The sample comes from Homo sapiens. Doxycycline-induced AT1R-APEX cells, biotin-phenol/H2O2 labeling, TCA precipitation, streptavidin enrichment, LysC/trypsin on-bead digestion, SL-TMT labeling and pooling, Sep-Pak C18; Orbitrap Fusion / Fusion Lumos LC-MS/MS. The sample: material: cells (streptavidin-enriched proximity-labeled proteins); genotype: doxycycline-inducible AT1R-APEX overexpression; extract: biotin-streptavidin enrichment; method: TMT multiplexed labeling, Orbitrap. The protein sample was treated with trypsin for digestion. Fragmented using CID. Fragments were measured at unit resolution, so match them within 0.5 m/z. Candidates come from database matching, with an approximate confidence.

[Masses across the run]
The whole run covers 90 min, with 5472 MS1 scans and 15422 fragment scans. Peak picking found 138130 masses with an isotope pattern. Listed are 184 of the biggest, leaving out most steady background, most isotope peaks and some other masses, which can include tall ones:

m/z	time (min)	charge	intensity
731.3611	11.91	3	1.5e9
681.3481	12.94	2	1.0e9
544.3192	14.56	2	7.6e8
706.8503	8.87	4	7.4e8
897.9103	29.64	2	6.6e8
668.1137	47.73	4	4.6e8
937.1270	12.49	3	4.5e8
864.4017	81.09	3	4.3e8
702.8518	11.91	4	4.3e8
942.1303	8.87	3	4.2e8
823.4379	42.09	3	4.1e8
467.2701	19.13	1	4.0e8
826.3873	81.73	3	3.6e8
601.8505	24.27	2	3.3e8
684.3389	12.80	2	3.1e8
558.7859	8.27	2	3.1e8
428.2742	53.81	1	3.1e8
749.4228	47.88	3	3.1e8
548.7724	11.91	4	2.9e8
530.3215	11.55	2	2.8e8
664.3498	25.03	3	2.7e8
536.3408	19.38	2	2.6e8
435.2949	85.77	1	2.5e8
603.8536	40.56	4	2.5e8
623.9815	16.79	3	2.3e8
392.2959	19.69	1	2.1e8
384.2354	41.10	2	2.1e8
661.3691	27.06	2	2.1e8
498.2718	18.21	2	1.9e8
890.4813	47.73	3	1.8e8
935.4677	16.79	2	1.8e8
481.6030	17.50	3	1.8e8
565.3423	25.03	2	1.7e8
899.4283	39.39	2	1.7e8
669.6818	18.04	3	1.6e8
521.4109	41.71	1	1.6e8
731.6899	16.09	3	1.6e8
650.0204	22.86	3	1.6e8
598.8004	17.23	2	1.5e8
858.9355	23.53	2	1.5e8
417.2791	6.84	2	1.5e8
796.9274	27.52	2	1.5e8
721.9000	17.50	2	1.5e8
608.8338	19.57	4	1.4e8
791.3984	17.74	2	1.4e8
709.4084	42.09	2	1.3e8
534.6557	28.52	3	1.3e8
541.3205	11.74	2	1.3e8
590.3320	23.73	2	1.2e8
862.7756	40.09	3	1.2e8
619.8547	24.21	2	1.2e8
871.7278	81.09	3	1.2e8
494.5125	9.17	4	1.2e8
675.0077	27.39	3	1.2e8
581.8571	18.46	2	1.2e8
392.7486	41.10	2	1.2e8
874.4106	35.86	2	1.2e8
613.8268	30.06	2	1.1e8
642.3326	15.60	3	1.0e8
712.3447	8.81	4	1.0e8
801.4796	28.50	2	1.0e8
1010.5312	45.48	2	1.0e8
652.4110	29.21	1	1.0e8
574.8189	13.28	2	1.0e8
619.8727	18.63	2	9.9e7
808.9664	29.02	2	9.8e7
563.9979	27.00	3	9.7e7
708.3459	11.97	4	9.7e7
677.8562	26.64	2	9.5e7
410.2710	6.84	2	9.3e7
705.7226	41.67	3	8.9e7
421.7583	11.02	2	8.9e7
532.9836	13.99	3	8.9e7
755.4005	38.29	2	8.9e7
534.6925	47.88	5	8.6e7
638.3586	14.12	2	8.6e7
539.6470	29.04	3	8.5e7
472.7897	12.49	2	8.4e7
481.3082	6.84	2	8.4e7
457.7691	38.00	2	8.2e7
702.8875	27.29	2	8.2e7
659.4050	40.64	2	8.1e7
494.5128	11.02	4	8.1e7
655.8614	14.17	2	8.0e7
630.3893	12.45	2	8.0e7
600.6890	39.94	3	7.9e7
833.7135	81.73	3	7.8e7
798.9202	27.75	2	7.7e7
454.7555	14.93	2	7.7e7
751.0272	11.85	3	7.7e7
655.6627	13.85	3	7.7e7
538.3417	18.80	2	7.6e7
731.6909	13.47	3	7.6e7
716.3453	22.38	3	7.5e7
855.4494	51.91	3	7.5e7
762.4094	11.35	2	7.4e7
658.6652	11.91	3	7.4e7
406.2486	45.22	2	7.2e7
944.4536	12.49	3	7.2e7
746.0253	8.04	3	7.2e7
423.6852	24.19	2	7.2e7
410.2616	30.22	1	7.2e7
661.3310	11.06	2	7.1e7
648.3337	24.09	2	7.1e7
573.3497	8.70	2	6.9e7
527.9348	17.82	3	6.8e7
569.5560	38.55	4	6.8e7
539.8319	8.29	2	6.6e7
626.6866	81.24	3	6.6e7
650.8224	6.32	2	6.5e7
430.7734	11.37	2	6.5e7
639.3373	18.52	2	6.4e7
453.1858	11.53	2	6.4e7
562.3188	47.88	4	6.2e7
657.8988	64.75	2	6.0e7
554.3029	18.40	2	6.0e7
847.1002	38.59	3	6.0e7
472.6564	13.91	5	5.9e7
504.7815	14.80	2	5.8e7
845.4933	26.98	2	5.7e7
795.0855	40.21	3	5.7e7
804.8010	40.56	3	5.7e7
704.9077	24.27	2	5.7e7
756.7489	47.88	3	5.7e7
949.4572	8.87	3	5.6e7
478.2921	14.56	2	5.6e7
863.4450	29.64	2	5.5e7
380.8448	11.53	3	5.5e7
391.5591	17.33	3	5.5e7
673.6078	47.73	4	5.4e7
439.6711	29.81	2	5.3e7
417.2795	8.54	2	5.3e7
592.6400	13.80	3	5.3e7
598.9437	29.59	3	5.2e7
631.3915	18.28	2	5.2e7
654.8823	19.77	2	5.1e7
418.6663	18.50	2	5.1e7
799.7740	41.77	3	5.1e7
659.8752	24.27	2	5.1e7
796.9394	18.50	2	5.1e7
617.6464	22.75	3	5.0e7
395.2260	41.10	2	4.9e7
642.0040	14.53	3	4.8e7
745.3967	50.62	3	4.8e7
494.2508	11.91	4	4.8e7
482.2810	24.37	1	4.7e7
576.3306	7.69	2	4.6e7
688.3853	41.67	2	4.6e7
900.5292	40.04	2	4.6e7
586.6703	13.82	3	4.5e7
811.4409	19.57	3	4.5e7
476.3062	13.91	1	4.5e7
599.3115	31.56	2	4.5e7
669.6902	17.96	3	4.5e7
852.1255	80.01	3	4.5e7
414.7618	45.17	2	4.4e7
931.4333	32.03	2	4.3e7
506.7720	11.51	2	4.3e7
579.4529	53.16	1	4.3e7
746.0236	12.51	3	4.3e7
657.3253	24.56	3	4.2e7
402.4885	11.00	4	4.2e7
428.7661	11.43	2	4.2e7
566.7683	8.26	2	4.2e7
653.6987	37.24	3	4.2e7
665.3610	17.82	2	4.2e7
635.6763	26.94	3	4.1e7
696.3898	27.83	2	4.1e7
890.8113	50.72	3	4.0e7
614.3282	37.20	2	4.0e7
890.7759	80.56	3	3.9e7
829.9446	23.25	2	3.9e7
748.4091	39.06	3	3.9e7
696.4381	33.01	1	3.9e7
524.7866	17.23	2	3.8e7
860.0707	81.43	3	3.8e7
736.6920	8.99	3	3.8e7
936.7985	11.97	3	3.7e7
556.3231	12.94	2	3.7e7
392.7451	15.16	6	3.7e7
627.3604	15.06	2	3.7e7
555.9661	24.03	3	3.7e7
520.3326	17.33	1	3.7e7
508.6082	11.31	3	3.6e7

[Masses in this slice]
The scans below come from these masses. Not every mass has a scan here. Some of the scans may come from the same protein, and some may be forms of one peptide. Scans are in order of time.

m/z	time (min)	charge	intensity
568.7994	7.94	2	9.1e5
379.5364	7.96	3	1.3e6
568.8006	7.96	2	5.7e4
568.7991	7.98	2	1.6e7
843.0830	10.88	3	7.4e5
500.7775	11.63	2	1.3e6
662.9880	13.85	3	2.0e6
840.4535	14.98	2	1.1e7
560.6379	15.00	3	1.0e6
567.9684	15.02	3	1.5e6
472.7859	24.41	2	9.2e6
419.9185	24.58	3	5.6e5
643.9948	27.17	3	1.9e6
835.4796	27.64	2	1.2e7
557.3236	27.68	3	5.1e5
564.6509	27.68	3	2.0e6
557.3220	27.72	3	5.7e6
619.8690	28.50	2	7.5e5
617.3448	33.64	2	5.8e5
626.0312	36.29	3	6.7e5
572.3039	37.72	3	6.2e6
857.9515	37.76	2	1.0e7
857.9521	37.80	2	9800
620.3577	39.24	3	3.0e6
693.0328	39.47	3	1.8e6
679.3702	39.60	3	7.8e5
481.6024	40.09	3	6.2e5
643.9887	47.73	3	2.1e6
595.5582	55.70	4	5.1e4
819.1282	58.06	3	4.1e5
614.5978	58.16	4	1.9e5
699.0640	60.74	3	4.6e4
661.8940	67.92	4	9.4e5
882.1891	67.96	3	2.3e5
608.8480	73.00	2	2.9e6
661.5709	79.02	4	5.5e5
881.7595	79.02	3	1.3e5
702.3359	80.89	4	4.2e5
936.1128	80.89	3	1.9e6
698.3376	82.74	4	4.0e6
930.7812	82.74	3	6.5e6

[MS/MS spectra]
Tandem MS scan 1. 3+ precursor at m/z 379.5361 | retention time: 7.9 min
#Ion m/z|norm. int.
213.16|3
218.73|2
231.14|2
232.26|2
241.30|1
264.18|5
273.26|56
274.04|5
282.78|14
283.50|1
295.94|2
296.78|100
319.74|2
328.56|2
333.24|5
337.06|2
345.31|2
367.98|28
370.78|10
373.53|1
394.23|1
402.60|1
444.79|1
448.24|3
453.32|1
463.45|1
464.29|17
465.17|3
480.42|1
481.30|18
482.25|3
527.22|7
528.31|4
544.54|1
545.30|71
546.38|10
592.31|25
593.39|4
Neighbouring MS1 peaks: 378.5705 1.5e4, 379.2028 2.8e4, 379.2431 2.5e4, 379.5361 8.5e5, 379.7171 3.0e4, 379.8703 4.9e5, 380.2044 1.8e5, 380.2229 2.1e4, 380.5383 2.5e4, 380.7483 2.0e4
Matched peaks:
* 296.78 = b3++
* 545.30 = y5+
* 273.26 = y5++
* 592.31 = b3+
* 464.29 = b2+
* 546.38 = y5+ M+1
* 333.24 = y3+
* 264.18 = y5-H2O++
* 593.39 = b3+ M+1
* 448.24 = y4+
* 465.17 = b2+ M+1
Peptide: [+229.1629]-SFQPDTGR
Reliability: 0.99
From: Pyruvate carboxylase, mitochondrial (PC, P11498)

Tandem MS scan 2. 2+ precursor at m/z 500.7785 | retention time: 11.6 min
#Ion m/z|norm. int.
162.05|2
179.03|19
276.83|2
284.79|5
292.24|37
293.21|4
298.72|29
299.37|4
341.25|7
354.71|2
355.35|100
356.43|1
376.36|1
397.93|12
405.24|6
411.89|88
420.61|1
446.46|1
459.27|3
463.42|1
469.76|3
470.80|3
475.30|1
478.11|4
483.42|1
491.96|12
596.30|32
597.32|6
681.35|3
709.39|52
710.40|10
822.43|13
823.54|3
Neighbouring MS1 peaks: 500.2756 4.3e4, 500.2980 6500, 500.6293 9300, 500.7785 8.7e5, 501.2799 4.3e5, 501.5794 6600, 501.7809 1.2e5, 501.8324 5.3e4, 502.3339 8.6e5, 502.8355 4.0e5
Matched peaks:
* 355.35 = b5++
* 411.89 = b6++
* 709.39 = b5+
* 292.24 = y2+
* 596.30 = b4+
* 298.72 = b4++
* 179.03 = y1+
* 822.43 = b6+
* 491.96 = precursor-H2O++
* 710.40 = b5+ M+1
* 597.32 = b4+ M+1
* 405.24 = y3+
* 681.35 = a5+
* 823.54 = b6+ M+1
* 459.27 = b3+
* 162.05 = y1-NH3+
Peptide: [+229.1629]-AGTHILC[+57.0215]
Reliability: 0.95
From: Pyruvate carboxylase, mitochondrial (PC, P11498)

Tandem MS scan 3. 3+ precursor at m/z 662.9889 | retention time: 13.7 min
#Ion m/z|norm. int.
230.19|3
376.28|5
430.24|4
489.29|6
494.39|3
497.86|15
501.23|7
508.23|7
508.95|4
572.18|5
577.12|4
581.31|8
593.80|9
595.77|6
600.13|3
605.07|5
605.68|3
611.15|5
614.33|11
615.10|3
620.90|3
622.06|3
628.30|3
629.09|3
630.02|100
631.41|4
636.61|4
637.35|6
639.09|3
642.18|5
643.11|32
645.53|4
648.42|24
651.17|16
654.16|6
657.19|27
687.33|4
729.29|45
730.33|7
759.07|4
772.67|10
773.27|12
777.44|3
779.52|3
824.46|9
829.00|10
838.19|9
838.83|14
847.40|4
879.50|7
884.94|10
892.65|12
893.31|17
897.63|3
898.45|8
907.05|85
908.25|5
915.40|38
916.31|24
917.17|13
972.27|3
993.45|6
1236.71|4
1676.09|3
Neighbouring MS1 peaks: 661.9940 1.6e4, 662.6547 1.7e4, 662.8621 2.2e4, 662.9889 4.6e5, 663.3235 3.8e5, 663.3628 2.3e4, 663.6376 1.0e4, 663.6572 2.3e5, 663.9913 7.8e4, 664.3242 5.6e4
Matched peaks: none
Peptide: unknown

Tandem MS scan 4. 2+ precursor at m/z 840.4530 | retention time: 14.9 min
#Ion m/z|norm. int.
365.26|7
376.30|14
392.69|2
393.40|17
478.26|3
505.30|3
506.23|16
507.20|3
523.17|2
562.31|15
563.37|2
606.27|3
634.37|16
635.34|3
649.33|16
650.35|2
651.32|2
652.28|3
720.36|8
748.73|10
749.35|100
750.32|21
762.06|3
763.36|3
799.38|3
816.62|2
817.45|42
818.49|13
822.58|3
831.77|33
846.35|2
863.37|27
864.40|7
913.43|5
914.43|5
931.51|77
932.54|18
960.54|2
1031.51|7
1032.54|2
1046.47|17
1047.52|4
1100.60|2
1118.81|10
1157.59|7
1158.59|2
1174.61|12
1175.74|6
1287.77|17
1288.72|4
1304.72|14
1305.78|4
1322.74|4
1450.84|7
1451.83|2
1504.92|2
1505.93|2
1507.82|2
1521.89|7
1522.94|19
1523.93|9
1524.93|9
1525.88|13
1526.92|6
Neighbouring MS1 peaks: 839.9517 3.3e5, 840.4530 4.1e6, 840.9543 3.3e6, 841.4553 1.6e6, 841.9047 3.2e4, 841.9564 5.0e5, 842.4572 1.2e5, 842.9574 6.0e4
Matched peaks:
* 749.35 = b4+
* 931.51 = y7+
* 817.45 = y6+
* 831.77 = precursor-H2O++
* 863.37 = b5+
* 750.32 = b4+ M+1
* 932.54 = y7+ M+1
* 1287.77 = y10+
* 393.40 = b1+
* 1046.47 = y8+
* 649.33 = y4+
* 634.37 = b3+
* 506.23 = b2+
* 562.31 = y3+
* 376.30 = y1+
* 1304.72 = b10+
* 818.49 = y6+ M+1
* 1174.61 = y9+
* 720.36 = y5+
* 1031.51 = b7+
* 864.40 = b5+ M+1
* 365.26 = a1+
* 1175.74 = y9+ M+1
* 914.43 = y7-NH3+
* 913.43 = y7-H2O+
* 1288.72 = y10+ M+1
* 1305.78 = b10+ M+1
* 1047.52 = y8+ M+1
* 507.20 = b2+ M+1
* 505.30 = y2+
* 799.38 = y6-H2O+
* 635.34 = b3+ M+1
* 478.26 = a2+
* 606.27 = a3+
* 563.37 = y3+ M+1
* 960.54 = b6+
* 1100.60 = b8-H2O+
* 650.35 = y4+ M+1
* 1032.54 = b7+ M+1
Peptide: [+229.1629]-YLQDNPASGEK[+229.1629]
Reliability: 0.99
From: Lanosterol 14-alpha demethylase (CYP51A1, Q16850)

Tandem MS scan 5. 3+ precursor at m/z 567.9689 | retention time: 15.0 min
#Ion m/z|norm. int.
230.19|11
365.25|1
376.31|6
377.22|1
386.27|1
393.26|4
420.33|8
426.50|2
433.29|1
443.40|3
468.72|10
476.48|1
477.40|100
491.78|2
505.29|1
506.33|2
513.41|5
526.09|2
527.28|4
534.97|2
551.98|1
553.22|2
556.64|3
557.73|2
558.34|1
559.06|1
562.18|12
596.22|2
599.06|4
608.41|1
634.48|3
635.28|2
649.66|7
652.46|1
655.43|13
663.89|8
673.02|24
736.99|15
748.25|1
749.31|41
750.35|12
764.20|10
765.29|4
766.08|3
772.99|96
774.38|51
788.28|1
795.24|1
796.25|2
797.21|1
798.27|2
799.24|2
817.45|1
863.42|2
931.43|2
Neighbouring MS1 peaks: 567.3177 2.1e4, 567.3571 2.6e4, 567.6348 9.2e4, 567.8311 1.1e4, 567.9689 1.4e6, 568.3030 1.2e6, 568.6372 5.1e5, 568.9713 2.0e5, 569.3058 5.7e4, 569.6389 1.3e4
Matched peaks: none
Peptide: unassigned

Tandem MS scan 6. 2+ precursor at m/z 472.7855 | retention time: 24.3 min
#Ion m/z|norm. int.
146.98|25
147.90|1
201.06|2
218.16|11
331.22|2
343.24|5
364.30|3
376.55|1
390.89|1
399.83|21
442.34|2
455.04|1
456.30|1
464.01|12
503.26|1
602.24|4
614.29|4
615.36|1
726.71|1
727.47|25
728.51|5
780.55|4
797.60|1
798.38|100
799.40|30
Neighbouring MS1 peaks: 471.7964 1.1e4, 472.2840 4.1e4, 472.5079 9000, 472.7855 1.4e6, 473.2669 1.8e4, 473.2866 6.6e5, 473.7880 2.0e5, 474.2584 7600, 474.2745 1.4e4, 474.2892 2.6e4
Matched peaks:
* 798.38 = b6+
* 799.40 = b6+ M+1
* 727.47 = b5+
* 146.98 = y1+
* 464.01 = precursor-H2O++
* 218.16 = y2+
* 343.24 = b1+
* 728.51 = b5+ M+1
* 780.55 = b6-H2O+
* 614.29 = b4+
* 602.24 = y6+
* 201.06 = y2-NH3+
* 331.22 = y3+
* 442.34 = b2+
* 615.36 = b4+ M+1
Peptide: [+229.1629]-IVGDLAQ
Reliability: 0.99
From: Pyruvate carboxylase, mitochondrial (PC, P11498)

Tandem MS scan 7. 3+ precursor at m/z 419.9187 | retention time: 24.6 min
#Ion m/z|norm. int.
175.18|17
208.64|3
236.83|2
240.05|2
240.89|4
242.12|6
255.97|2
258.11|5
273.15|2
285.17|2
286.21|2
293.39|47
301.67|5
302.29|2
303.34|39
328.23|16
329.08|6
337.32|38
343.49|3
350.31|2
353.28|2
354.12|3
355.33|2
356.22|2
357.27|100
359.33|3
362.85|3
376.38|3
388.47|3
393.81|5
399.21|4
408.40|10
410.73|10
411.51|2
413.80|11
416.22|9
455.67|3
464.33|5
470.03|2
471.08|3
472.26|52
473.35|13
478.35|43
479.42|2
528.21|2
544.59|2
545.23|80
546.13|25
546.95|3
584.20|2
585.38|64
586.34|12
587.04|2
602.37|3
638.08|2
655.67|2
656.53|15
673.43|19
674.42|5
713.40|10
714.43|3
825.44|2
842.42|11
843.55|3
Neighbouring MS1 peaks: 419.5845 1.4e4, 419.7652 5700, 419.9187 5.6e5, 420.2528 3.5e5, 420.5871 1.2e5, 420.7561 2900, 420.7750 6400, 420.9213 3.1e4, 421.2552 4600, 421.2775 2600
Matched peaks:
* 357.27 = b4++
* 545.23 = y4+
* 585.38 = b3+
* 472.26 = b2+
* 293.39 = b3++
* 478.35 = b6++
* 303.34 = y2+
* 337.32 = y5++
* 546.13 = y4+ M+1
* 673.43 = y5+
* 175.18 = y1+
* 328.23 = y5-H2O++
* 473.35 = b2+ M+1
* 586.34 = b3+ M+1
* 842.42 = b5+
* 713.40 = b4+
* 416.22 = y3+
* 674.42 = y5+ M+1
* 393.81 = y6++
* 399.21 = y3-NH3+
* 843.55 = b5+ M+1
* 714.43 = b4+ M+1
* 208.64 = y3++
* 528.21 = y4-NH3+
Peptide: [+229.1629]-EILQEIQR
Reliability: 0.98
From: Dystrobrevin alpha (DTNA, Q9Y4J8) (or a close relative)

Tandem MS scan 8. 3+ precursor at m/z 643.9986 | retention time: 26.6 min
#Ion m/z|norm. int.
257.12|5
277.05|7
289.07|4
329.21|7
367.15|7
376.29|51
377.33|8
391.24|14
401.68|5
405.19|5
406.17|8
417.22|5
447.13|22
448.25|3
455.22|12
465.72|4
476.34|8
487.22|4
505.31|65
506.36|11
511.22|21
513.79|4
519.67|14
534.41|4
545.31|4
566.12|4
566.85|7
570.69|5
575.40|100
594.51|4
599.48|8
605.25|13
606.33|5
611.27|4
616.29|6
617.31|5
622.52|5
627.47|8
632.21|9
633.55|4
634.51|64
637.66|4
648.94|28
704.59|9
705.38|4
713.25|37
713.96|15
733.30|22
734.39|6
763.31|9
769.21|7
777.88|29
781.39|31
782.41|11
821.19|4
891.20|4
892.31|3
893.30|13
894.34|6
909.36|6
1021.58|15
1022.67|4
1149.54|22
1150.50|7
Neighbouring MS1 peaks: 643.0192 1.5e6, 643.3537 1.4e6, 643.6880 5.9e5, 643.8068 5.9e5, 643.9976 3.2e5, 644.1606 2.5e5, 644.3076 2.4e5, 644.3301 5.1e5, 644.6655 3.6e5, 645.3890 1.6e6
Matched peaks:
* 575.40 = b7++
* 505.31 = y2+
* 634.51 = y3+
* 376.29 = y1+
* 713.25 = b9++
* 781.39 = y4+
* 777.88 = b10++
* 648.94 = b8++
* 733.30 = b4+
* 1149.54 = b7+
* 447.13 = b5++
* 511.22 = b6++
* 1021.58 = b6+
* 391.24 = y4++
* 519.67 = y6++
* 893.30 = b5+
* 605.25 = b3+
* 455.22 = y5++
* 782.41 = y4+ M+1
* 506.36 = y2+ M+1
* 704.59 = b9-H2O++
* 763.31 = y4-H2O+
* 476.34 = b2+
* 599.48 = y7++
* 377.33 = y1+ M+1
* 1150.50 = b7+ M+1
* 329.21 = b1+
* 734.39 = b4+ M+1
* 894.34 = b5+ M+1
* 616.29 = y3-H2O+
* 909.36 = y5+
* 606.33 = b3+ M+1
* 1022.67 = b6+ M+1
* 487.22 = y2-H2O+
Peptide: [+229.1629]-VFEQC[+57.0215]QQFEEK[+229.1629]
Reliability: 0.99
From: Protein kinase C and casein kinase substrate in neurons protein 2 (PACSIN2, Q9UNF0) (or a close relative)

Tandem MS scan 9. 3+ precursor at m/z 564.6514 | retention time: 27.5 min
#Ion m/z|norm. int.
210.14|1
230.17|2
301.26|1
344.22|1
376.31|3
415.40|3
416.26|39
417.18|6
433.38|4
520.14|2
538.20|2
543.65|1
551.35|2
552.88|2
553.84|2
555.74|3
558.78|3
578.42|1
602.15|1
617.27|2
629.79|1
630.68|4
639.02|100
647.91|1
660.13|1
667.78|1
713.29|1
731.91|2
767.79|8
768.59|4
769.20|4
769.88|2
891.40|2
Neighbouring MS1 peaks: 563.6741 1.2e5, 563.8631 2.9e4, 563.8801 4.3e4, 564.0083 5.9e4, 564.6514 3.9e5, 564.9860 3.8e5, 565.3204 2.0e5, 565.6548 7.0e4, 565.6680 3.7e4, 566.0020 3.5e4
Matched peaks:
* 639.02 = y9++
* 416.26 = b2+
* 417.18 = b2+ M+1
* 433.38 = y5++
* 376.31 = y1+
* 558.78 = precursor-H2O+++
Peptide: [+229.1629]-ADPSLNPEQLK[+229.1629] with a sodium ion in place of a proton (+21.982 Da); the site is not settled
Reliability: 0.90
From: Protein kinase C and casein kinase substrate in neurons protein 2 (PACSIN2, Q9UNF0)

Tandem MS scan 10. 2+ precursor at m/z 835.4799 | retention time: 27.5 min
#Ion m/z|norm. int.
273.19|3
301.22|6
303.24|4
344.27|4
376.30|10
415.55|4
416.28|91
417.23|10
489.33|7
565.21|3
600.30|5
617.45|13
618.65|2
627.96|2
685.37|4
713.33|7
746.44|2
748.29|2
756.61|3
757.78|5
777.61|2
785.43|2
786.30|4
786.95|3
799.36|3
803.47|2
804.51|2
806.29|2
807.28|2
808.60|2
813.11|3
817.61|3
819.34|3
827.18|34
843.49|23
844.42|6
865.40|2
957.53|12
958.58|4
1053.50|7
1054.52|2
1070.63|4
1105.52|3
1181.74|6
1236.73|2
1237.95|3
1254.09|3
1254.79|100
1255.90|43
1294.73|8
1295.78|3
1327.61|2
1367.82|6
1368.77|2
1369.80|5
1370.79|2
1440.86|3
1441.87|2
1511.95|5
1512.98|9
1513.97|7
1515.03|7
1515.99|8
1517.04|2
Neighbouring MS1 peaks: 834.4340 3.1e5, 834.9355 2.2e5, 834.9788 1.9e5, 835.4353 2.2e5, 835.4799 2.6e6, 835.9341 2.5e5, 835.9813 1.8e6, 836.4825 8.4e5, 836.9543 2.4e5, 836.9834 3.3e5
Matched peaks:
* 1254.79 = y9+
* 416.28 = b2+
* 1255.90 = y9+ M+1
* 843.49 = y5+
* 617.45 = y3+
* 957.53 = y6+
* 417.23 = b2+ M+1
* 376.30 = y1+
* 1294.73 = b10+
* 489.33 = y2+
* 713.33 = b5+
* 1053.50 = b8+
* 1181.74 = b9+
* 844.42 = y5+ M+1
* 301.22 = b1+
* 1369.80 = y10+
* 600.30 = b4+
* 1070.63 = y7+
* 958.58 = y6+ M+1
* 273.19 = a1+
* 1295.78 = b10+ M+1
* 1236.73 = y9-H2O+
* 1054.52 = b8+ M+1
* 746.44 = y4+
* 1370.79 = y10+ M+1
Peptide: [+229.1629]-ADPSLNPEQLK[+229.1629]
Reliability: 0.99
From: Protein kinase C and casein kinase substrate in neurons protein 2 (PACSIN2, Q9UNF0)

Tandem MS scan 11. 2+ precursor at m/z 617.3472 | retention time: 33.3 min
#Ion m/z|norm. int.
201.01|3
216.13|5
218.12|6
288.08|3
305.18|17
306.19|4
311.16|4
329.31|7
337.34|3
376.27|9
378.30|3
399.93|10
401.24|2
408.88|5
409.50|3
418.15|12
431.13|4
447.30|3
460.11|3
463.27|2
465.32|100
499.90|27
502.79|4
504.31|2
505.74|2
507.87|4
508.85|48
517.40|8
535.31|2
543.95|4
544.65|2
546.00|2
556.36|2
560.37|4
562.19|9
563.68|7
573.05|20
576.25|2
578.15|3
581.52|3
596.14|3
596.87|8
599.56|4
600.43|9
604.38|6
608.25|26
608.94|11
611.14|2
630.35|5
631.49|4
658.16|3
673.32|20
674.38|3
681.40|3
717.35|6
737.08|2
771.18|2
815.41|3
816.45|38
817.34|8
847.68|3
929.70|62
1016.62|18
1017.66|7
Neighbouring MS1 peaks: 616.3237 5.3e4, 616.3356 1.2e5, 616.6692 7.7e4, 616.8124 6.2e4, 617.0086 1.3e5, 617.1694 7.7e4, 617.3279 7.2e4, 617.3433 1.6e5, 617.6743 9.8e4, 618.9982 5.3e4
Matched peaks:
* 929.70 = b7+
* 816.45 = b6+
* 608.25 = precursor-H2O++
* 1016.62 = b8+
* 305.18 = y3+
* 418.15 = y4+
* 817.34 = b6+ M+1
* 517.40 = b3+ or y5+
* 1017.66 = b8+ M+1
* 604.38 = y6+
* 218.12 = y2+
* 630.35 = b4+
* 288.08 = y3-NH3+
* 401.24 = y4-NH3+
Peptide: [+229.1629]-TEGLSVLSQA
Reliability: 0.99
From: Eukaryotic translation initiation factor 2 subunit 1 (EIF2S1, P05198)

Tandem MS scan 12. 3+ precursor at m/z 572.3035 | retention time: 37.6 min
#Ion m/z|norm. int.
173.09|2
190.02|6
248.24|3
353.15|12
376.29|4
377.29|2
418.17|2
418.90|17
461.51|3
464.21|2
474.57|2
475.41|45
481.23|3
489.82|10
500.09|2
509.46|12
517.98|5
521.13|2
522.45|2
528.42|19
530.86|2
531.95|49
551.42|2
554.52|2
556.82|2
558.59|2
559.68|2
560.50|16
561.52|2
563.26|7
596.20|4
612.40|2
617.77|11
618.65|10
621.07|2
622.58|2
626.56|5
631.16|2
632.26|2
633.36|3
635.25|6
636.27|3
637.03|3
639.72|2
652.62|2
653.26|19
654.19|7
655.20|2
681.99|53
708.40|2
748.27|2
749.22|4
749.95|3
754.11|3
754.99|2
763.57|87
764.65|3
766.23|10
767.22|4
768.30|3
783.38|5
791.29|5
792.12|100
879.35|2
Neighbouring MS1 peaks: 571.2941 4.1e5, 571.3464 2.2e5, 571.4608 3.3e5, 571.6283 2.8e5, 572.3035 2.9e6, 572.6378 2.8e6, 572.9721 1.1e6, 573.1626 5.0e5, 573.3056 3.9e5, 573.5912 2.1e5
Matched peaks:
* 792.12 = b12++
* 763.57 = b11++
* 681.99 = b10++
* 531.95 = b7++
* 475.41 = b6++
* 653.26 = y6+
* 418.90 = b5++
* 560.50 = b8++
* 353.15 = y3+
* 617.77 = b9++
* 766.23 = y7+
* 654.19 = y6+ M+1
* 635.25 = y6-H2O+
* 190.02 = y2+
* 767.22 = y7+ M+1
* 596.20 = y5+
* 636.27 = y6-H2O+ M+1
* 481.23 = y4+
* 464.21 = y4-NH3+
* 173.09 = y2-NH3+
Peptide: [+229.1629]-HIEVQILGDQYGN
Reliability: 0.99
From: Pyruvate carboxylase, mitochondrial (PC, P11498)

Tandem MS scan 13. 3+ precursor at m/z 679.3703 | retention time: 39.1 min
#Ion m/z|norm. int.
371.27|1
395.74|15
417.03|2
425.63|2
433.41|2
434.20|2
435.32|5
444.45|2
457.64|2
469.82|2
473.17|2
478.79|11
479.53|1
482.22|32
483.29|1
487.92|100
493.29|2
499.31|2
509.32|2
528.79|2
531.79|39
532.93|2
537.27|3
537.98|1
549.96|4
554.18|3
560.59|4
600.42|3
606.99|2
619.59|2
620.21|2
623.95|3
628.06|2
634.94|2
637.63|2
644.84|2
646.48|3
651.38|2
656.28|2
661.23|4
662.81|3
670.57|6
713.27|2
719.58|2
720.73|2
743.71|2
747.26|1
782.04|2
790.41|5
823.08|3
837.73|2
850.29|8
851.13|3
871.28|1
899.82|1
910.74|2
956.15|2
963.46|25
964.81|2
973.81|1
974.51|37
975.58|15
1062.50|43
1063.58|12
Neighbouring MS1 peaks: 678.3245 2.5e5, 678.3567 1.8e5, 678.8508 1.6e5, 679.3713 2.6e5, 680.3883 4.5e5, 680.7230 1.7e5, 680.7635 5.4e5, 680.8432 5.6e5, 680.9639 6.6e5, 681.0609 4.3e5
Matched peaks:
* 487.92 = y7++
* 1062.50 = b7+
* 531.79 = b7++
* 974.51 = y7+
* 482.22 = b6++
* 963.46 = b6+
* 395.74 = y5++
* 975.58 = y7+ M+1
* 1063.58 = b7+ M+1
* 478.79 = y7-H2O++
* 850.29 = b5+
* 790.41 = y5+
* 537.27 = y8++
* 851.13 = b5+ M+1
* 623.95 = b9++
* 651.38 = y10++
Peptide: [+229.1629]-TQFEDLVPSPTSEK[+229.1629]
Reliability: 0.90
From: Dystrobrevin alpha (DTNA, Q9Y4J8)

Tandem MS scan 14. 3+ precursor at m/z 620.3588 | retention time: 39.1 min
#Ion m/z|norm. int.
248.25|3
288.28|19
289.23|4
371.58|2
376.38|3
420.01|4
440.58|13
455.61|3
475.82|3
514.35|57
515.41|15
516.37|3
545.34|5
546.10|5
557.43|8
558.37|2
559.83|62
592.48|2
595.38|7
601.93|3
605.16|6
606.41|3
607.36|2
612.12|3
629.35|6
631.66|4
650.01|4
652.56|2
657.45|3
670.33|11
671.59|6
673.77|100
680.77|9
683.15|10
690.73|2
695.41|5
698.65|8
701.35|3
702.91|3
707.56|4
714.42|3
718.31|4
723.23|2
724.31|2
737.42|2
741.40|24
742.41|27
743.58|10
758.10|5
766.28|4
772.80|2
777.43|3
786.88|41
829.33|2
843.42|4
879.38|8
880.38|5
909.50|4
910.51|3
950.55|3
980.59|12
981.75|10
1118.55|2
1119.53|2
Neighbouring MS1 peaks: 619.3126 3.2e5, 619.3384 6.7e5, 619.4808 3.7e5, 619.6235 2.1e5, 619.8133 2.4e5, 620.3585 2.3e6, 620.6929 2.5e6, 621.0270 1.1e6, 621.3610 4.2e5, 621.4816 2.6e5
Matched peaks:
* 673.77 = b11++
* 559.83 = y10++ or b9++
* 514.35 = y4+
* 786.88 = b13++
* 742.41 = y6+
* 741.40 = b5+
* 288.28 = y2+
* 515.41 = y4+ M+1
* 440.58 = y7++
* 980.59 = b8+
* 670.33 = b4+
* 743.58 = y6+ M+1
* 981.75 = b8+ M+1
* 879.38 = y7+
* 557.43 = b3+
* 595.38 = y11++
* 629.35 = y5+
* 880.38 = y7+ M+1
* 909.50 = b7+
* 475.82 = y8++
* 950.55 = y8+
* 558.37 = b3+ M+1
* 1118.55 = y10+
Peptide: [+229.1629]-VVEIAPAAHLDPQ[+0.9840]LR
Reliability: 0.95
From: Pyruvate carboxylase, mitochondrial (PC, P11498)

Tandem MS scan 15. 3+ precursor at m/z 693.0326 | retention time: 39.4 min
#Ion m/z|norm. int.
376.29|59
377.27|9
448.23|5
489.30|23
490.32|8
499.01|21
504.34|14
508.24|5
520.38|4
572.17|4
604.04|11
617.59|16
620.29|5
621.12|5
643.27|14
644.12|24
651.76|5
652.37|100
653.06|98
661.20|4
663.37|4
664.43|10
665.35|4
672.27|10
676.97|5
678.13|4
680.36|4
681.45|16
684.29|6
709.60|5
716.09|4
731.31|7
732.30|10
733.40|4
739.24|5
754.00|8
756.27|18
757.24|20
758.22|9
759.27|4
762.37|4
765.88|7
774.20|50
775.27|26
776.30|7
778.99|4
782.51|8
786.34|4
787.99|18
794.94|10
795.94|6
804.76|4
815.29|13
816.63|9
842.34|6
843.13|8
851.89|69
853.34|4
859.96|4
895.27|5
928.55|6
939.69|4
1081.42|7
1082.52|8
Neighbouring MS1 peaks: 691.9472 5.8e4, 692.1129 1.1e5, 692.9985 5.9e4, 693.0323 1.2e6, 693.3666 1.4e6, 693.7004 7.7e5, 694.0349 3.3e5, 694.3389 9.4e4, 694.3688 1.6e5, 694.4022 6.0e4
Matched peaks:
* 652.37 = y9++
* 851.89 = b15++
* 376.29 = y1+
* 774.20 = b7+
* 775.27 = b7+ M+1
* 644.12 = b6-NH3+ or y9-NH3++
* 489.30 = y2+
* 499.01 = y6++
* 757.24 = b7-NH3+ or y11-H2O++
* 756.27 = b7-H2O+
* 617.59 = y3+
* 643.27 = b6-H2O+ or y9-H2O++
* 604.04 = y8++
* 794.94 = b14++
* 732.30 = y4+
* 664.43 = b12-H2O++
* 377.27 = y1+ M+1
* 490.32 = y2+ M+1
* 1081.42 = b10+
* 765.88 = y11++
* 661.20 = b6+
* 733.40 = y4+ M+1
* 853.34 = b8-H2O+
Peptide: TVC[+57.0215]GENLPPLTYDQLK[+229.1629]
Reliability: 0.99
From: Lanosterol 14-alpha demethylase (CYP51A1, Q16850)

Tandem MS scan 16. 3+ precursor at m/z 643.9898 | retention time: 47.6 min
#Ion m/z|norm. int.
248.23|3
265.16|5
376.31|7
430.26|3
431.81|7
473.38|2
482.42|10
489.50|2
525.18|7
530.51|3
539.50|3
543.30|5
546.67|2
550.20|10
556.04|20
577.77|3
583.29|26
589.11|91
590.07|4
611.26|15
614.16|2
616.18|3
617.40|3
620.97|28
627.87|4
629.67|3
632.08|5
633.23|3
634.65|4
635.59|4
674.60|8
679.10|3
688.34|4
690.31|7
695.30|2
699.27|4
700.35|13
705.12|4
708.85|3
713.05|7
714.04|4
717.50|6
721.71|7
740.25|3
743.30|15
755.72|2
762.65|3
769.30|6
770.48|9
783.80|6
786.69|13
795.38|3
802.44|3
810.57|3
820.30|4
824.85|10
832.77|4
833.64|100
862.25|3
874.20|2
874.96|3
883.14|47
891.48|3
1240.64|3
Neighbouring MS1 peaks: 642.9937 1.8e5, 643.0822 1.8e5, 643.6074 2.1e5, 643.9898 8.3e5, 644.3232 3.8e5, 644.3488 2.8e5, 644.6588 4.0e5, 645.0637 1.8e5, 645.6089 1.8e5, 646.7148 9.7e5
Matched peaks:
* 833.64 = b14++
* 883.14 = b15++
* 620.97 = b10++
* 824.85 = b14-H2O++ or b14-NH3++
* 482.42 = b8++
* 690.31 = y6+
* 265.16 = y2+
* 543.30 = b4+
* 699.27 = b6+
* 1240.64 = b10+
Peptide: [+229.1629]-GANAVGYTNYPDNVVF
Reliability: 0.90
From: Pyruvate carboxylase, mitochondrial (PC, P11498)

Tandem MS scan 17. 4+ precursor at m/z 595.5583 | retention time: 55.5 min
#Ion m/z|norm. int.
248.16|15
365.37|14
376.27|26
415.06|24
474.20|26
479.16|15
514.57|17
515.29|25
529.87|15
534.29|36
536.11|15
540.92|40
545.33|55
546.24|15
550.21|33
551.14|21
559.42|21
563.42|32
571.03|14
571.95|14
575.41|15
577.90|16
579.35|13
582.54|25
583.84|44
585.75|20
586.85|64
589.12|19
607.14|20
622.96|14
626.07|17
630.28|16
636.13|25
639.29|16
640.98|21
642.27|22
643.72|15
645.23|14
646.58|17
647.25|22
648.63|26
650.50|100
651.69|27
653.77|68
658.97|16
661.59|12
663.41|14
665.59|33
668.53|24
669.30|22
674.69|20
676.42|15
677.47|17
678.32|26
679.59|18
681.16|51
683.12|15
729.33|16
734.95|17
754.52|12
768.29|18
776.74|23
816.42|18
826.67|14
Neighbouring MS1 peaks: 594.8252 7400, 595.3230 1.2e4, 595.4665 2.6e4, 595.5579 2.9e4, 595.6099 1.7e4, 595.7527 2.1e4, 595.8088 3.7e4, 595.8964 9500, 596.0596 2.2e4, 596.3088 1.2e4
Matched peaks:
* 650.50 = b13++
* 545.33 = y5+
* 540.92 = y10++
* 550.21 = b11++
* 474.20 = y4+
* 640.98 = y12++
* 607.14 = b12++
* 816.42 = y8+
* 630.28 = b6+
* 729.33 = b7+
* 676.42 = y13++
* 546.24 = y5+ M+1
Peptide: [+229.1629]-AGSAGGVVEAAISYTGDVADPSR
Reliability: 0.85
Other contenders: anything else (confidence 0.15)
From: Pyruvate carboxylase, mitochondrial (PC, P11498)

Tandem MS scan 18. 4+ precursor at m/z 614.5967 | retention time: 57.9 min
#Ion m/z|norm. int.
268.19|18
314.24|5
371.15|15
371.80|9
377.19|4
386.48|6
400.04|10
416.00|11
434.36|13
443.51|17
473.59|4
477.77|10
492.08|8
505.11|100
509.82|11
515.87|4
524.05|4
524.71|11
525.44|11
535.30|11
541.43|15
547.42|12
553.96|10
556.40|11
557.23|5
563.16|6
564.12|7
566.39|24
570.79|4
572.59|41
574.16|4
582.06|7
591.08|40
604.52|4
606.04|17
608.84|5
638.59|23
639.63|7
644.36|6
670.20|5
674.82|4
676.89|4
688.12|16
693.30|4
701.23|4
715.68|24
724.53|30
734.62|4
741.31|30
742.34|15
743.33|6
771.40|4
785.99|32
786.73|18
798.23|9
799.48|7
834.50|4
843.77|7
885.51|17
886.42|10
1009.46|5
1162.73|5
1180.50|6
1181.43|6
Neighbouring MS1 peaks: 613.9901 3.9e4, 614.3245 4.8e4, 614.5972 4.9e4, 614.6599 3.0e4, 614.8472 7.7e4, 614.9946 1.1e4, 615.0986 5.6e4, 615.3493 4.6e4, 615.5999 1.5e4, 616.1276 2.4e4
Matched peaks:
* 505.11 = y10++
* 572.59 = b4+
* 591.08 = b10++
* 785.99 = y16++
* 724.53 = b13++ or y7-NH3+
* 741.31 = y7+
* 715.68 = b13-H2O++
* 638.59 = y13++
* 885.51 = b7+
* 443.51 = b7++
* 688.12 = y14++
* 742.34 = y7+ M+1
* 541.43 = b9++
* 547.42 = y5+
* 886.42 = b7+ M+1
* 400.04 = y8++
* 843.77 = y17++
* 644.36 = y6+
* 1162.73 = b10-H2O+
Peptide: [+229.1629]-ASPSPTDPVVPAVPIGPPPAGFR
Reliability: 0.99
From: Pyruvate carboxylase, mitochondrial (PC, P11498)

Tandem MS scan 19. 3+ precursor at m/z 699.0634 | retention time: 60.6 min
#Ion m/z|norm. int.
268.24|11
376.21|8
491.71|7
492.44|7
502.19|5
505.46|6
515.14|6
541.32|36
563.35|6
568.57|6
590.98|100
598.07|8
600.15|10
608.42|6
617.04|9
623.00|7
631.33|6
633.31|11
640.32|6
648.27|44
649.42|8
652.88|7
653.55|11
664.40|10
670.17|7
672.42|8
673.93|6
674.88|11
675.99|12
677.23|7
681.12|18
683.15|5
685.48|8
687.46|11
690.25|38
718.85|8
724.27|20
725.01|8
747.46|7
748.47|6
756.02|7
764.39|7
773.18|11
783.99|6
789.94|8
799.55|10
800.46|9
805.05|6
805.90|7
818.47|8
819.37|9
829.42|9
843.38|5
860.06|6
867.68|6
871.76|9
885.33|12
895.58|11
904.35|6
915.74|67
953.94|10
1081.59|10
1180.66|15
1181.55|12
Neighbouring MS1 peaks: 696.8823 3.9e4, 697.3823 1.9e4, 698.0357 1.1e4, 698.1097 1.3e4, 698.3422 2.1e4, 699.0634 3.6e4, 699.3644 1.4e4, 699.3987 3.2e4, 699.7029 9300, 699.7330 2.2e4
Compared with scan 18, the neutral mass is about 360.19 Da lighter. The peaks in common include that scan's b7+, b9++ and b10++.
Matched peaks:
* 590.98 = b10++
* 915.74 = y10+
* 648.27 = y7+
* 541.32 = b9++
* 724.27 = b13++
* 1180.66 = b10+
* 885.33 = b7+
* 1181.55 = b10+ M+1
* 674.88 = b12++
* 773.18 = b14++
* 1081.59 = b9+
* 829.42 = b15++
* 818.47 = y9+
* 649.42 = y7+ M+1
* 747.46 = y8+
Peptide: [+229.1629]-ASPSPTDPVVPAVPIGPPPA
Reliability: 0.90
From: Pyruvate carboxylase, mitochondrial (PC, P11498)

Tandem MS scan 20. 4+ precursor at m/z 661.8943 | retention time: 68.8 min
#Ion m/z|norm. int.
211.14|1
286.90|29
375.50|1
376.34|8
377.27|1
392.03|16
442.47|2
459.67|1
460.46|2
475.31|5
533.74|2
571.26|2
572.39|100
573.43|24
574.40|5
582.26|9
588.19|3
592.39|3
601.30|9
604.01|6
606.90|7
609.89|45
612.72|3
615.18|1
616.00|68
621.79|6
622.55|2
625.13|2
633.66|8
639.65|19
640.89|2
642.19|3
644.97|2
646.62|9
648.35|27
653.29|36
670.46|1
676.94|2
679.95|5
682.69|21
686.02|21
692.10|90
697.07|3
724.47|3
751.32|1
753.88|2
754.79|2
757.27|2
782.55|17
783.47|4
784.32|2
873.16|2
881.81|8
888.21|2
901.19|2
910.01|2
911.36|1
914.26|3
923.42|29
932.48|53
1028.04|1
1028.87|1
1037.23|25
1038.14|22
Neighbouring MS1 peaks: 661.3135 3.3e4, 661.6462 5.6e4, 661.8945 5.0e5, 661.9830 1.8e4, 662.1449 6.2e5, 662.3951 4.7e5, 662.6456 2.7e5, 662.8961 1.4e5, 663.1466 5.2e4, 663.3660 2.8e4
Matched peaks:
* 572.39 = y3+
* 692.10 = b17+++
* 932.48 = b15++
* 923.42 = b15-H2O++ or b15-NH3++
* 286.90 = y3++
* 1037.23 = b17++
* 573.43 = y3+ M+1
* 782.55 = y5+ or b12++
* 392.03 = y5++
* 582.26 = b8++ or b14-H2O+++
* 376.34 = y1+
* 881.81 = b14++
* 475.31 = y2+
* 697.07 = b10++
* 753.88 = b11++
* 442.47 = y6++
* 377.27 = y1+ M+1
Peptide: [+229.1629]-LLHYLGHVMVNGPTTPIPVK[+229.1629]
Reliability: 0.98
From: Pyruvate carboxylase, mitochondrial (PC, P11498)

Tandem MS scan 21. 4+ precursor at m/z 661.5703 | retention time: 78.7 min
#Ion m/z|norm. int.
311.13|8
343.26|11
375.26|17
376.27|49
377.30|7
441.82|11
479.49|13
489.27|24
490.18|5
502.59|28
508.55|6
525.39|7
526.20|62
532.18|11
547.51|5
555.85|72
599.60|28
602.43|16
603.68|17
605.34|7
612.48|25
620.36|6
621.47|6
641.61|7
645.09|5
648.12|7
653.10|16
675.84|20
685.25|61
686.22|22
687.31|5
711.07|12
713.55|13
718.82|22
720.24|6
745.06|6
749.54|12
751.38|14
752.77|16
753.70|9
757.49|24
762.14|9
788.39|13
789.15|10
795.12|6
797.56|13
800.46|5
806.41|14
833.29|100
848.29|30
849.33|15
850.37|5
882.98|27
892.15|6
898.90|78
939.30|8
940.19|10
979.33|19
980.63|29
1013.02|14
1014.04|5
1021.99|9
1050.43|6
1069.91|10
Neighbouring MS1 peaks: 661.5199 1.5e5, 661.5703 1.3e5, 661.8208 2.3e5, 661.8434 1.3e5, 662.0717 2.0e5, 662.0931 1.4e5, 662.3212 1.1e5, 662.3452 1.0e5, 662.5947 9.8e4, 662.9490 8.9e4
Matched peaks:
* 833.29 = y15++ or b14++
* 898.90 = b15++
* 526.20 = y9++
* 685.25 = y6+
* 848.29 = y7+
* 612.48 = b9++
* 686.22 = y6+ M+1
* 718.82 = b11++
* 979.33 = y8+ or b7+
* 752.77 = b12-H2O++
* 849.33 = y7+ M+1
* 797.56 = b13++
* 788.39 = b13-H2O++
* 711.07 = y13++
* 343.26 = y6++
* 441.82 = b6++
* 762.14 = b12++
* 1050.43 = y9+
Peptide: [+229.1629]-HGEEVTPEDVLSAAMYPDVFAH
Reliability: 0.85
Other contenders: anything else (confidence 0.15)
From: Pyruvate carboxylase, mitochondrial (PC, P11498)

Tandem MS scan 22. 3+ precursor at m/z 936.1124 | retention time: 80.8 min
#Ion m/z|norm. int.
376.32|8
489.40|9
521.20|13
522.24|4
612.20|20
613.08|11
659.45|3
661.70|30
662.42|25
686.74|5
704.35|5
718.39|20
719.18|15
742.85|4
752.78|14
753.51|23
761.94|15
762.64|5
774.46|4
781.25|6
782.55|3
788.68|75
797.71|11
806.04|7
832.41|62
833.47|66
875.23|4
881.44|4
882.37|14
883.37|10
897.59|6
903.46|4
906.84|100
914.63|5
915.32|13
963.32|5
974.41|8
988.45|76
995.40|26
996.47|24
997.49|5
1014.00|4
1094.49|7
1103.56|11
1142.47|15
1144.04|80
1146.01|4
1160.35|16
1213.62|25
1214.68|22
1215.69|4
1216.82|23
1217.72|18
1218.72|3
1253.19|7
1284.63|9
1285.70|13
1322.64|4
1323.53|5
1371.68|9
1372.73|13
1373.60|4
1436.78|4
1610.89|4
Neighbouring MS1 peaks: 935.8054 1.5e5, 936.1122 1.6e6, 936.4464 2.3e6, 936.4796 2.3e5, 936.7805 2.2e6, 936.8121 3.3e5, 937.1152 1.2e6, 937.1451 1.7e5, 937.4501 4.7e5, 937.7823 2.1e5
Against scan 21, the neutral mass is about 163.06 Da heavier. The peaks in common include that scan's b9++, b11++, b12++ and b13++. Moved by the same mass: that scan's y9+ to 1213.62 (y10+ here).
Matched peaks:
* 906.84 = b15++
* 1144.04 = b19++
* 988.45 = b16++
* 788.68 = b13-H2O++
* 832.41 = y7+
* 661.70 = b10++
* 995.40 = y8+
* 1213.62 = y10+
* 1216.82 = b20++
* 1214.68 = y10+ M+1
* 718.39 = b11++
* 612.20 = b9++
* 1142.47 = y9+
* 761.94 = b12++
* 882.37 = b6+
* 752.78 = b12-H2O++
* 521.20 = y4+
* 797.71 = b13++
* 1371.68 = y12+
* 1284.63 = y11+
* 1094.49 = b18++
* 897.59 = b15-H2O++
* 781.25 = b5+
* 686.74 = y12++
* 914.63 = y16++
* 1322.64 = b10+
* 522.24 = y4+ M+1
* 742.85 = y13++
Peptide: [+229.1629]-HGEEVTPEDVLSAAM[+15.9949]YPDVFAHF
Reliability: 0.99
From: Pyruvate carboxylase, mitochondrial (PC, P11498)

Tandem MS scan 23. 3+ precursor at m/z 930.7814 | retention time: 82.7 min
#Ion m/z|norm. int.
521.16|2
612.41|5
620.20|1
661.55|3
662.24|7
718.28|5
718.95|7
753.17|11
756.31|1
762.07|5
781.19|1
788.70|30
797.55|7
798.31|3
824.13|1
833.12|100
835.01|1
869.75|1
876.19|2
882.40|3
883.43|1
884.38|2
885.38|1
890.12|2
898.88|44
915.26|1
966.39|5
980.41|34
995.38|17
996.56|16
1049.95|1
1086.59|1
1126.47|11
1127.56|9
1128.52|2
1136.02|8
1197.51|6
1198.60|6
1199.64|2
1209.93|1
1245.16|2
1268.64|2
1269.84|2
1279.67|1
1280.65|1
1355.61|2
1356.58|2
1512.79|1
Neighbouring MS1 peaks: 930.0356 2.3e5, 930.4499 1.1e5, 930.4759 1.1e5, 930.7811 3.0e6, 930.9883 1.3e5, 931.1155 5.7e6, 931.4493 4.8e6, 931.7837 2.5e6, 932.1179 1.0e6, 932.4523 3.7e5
Against scan 22, this peptide measures about 15.99 Da lighter. Shared peaks include that scan's b6+, b9++, b12++, b13++ and y8+. Moved by the same mass, divided by the ion's charge: that scan's b15++ to 898.88, b16++ to 980.41, b19++ to 1136.02, y9+ to 1126.47, y10+ to 1197.51.
Matched peaks:
* 833.12 = b14++
* 898.88 = b15++
* 980.41 = b16++
* 788.70 = b13-H2O++
* 995.38 = y8+
* 753.17 = b12-H2O++
* 1126.47 = y9+
* 1127.56 = y9+ M+1
* 1136.02 = b19++
* 797.55 = b13++
* 1197.51 = y10+
* 762.07 = b12++
* 612.41 = b9++
* 882.40 = b6+
* 1268.64 = y11+
* 1355.61 = y12+
* 883.43 = b6+ M+1
Peptide: [+229.1629]-HGEEVTPEDVLSAAMYPDVFAHF
Reliability: 0.99
From: Pyruvate carboxylase, mitochondrial (PC, P11498)

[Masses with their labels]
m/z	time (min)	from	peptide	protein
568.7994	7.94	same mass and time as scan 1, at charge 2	[+229.1629]-SFQPDTGR	PC
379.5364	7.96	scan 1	[+229.1629]-SFQPDTGR	PC
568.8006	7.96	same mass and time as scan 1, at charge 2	[+229.1629]-SFQPDTGR	PC
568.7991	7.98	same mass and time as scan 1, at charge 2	[+229.1629]-SFQPDTGR	PC
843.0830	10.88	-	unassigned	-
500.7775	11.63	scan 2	[+229.1629]-AGTHILC[+57.0215]	PC
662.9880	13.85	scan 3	unassigned	-
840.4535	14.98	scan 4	[+229.1629]-YLQDNPASGEK[+229.1629]	CYP51A1
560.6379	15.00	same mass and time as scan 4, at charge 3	[+229.1629]-YLQDNPASGEK[+229.1629]	CYP51A1
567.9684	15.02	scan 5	unassigned	-
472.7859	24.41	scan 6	[+229.1629]-IVGDLAQ	PC
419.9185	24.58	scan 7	[+229.1629]-EILQEIQR	DTNA (or a close relative)
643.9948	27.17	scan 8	[+229.1629]-VFEQC[+57.0215]QQFEEK[+229.1629]	PACSIN2 (or a close relative)
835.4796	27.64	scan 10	[+229.1629]-ADPSLNPEQLK[+229.1629]	PACSIN2
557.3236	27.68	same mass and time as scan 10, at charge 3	[+229.1629]-ADPSLNPEQLK[+229.1629]	PACSIN2
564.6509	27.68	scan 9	[+229.1629]-ADPSLNPEQLK[+229.1629] and a sodium ion in place of a proton (+21.982 Da), position not fixed by the fragments	PACSIN2
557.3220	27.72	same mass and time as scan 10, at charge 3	[+229.1629]-ADPSLNPEQLK[+229.1629]	PACSIN2
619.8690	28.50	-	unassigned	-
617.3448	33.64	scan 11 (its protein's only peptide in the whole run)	[+229.1629]-TEGLSVLSQA	EIF2S1 (rests on one peptide)
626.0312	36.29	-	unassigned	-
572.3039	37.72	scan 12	[+229.1629]-HIEVQILGDQYGN	PC
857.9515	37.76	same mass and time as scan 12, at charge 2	[+229.1629]-HIEVQILGDQYGN	PC
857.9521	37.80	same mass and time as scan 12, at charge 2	[+229.1629]-HIEVQILGDQYGN	PC
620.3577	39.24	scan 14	[+229.1629]-VVEIAPAAHLDPQ[+0.9840]LR	PC
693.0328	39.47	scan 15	TVC[+57.0215]GENLPPLTYDQLK[+229.1629]	CYP51A1
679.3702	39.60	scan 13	[+229.1629]-TQFEDLVPSPTSEK[+229.1629]	DTNA
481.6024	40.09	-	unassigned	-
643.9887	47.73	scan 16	[+229.1629]-GANAVGYTNYPDNVVF	PC
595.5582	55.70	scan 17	[+229.1629]-AGSAGGVVEAAISYTGDVADPSR	PC
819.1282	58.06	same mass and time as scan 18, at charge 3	[+229.1629]-ASPSPTDPVVPAVPIGPPPAGFR	PC
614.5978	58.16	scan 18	[+229.1629]-ASPSPTDPVVPAVPIGPPPAGFR	PC
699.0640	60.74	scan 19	[+229.1629]-ASPSPTDPVVPAVPIGPPPA	PC
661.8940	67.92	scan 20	[+229.1629]-LLHYLGHVMVNGPTTPIPVK[+229.1629]	PC
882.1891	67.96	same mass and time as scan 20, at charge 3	[+229.1629]-LLHYLGHVMVNGPTTPIPVK[+229.1629]	PC
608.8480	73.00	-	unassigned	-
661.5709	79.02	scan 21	[+229.1629]-HGEEVTPEDVLSAAMYPDVFAH	PC
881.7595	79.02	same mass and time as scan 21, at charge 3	[+229.1629]-HGEEVTPEDVLSAAMYPDVFAH	PC
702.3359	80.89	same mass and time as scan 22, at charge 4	[+229.1629]-HGEEVTPEDVLSAAM[+15.9949]YPDVFAHF	PC
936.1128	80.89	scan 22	[+229.1629]-HGEEVTPEDVLSAAM[+15.9949]YPDVFAHF	PC
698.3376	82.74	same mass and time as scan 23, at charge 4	[+229.1629]-HGEEVTPEDVLSAAMYPDVFAHF	PC
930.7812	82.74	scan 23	[+229.1629]-HGEEVTPEDVLSAAMYPDVFAHF	PC

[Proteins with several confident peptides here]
- Scans 1, 2, 6, 12, 14, 16, 17, 18, 19, 20, 21, 22 and 23: 12 peptides of Pyruvate carboxylase, mitochondrial (PC, P11498). These scans cover residues 244-256, 274-288, 386-393, 500-542, 645-660, 693-715, 733-739, 913-919 and 998-1020 of its 1178 residues.
- Scans 4 and 15: 2 peptides of Lanosterol 14-alpha demethylase (CYP51A1, Q16850). These scans cover residues 349-364 and 432-442 of its 509 residues.
- Scans 7 and 13: 2 peptides of Dystrobrevin alpha (DTNA, Q9Y4J8). These scans cover residues 485-492 and 654-667 of its 743 residues. 1 of the peptides could also come from a close relative.
- Scans 8, 9 and 10: 2 peptides of Protein kinase C and casein kinase substrate in neurons protein 2 (PACSIN2, Q9UNF0). These scans cover residues 178-188 and 229-239 of its 486 residues. 1 of the peptides could also come from a close relative.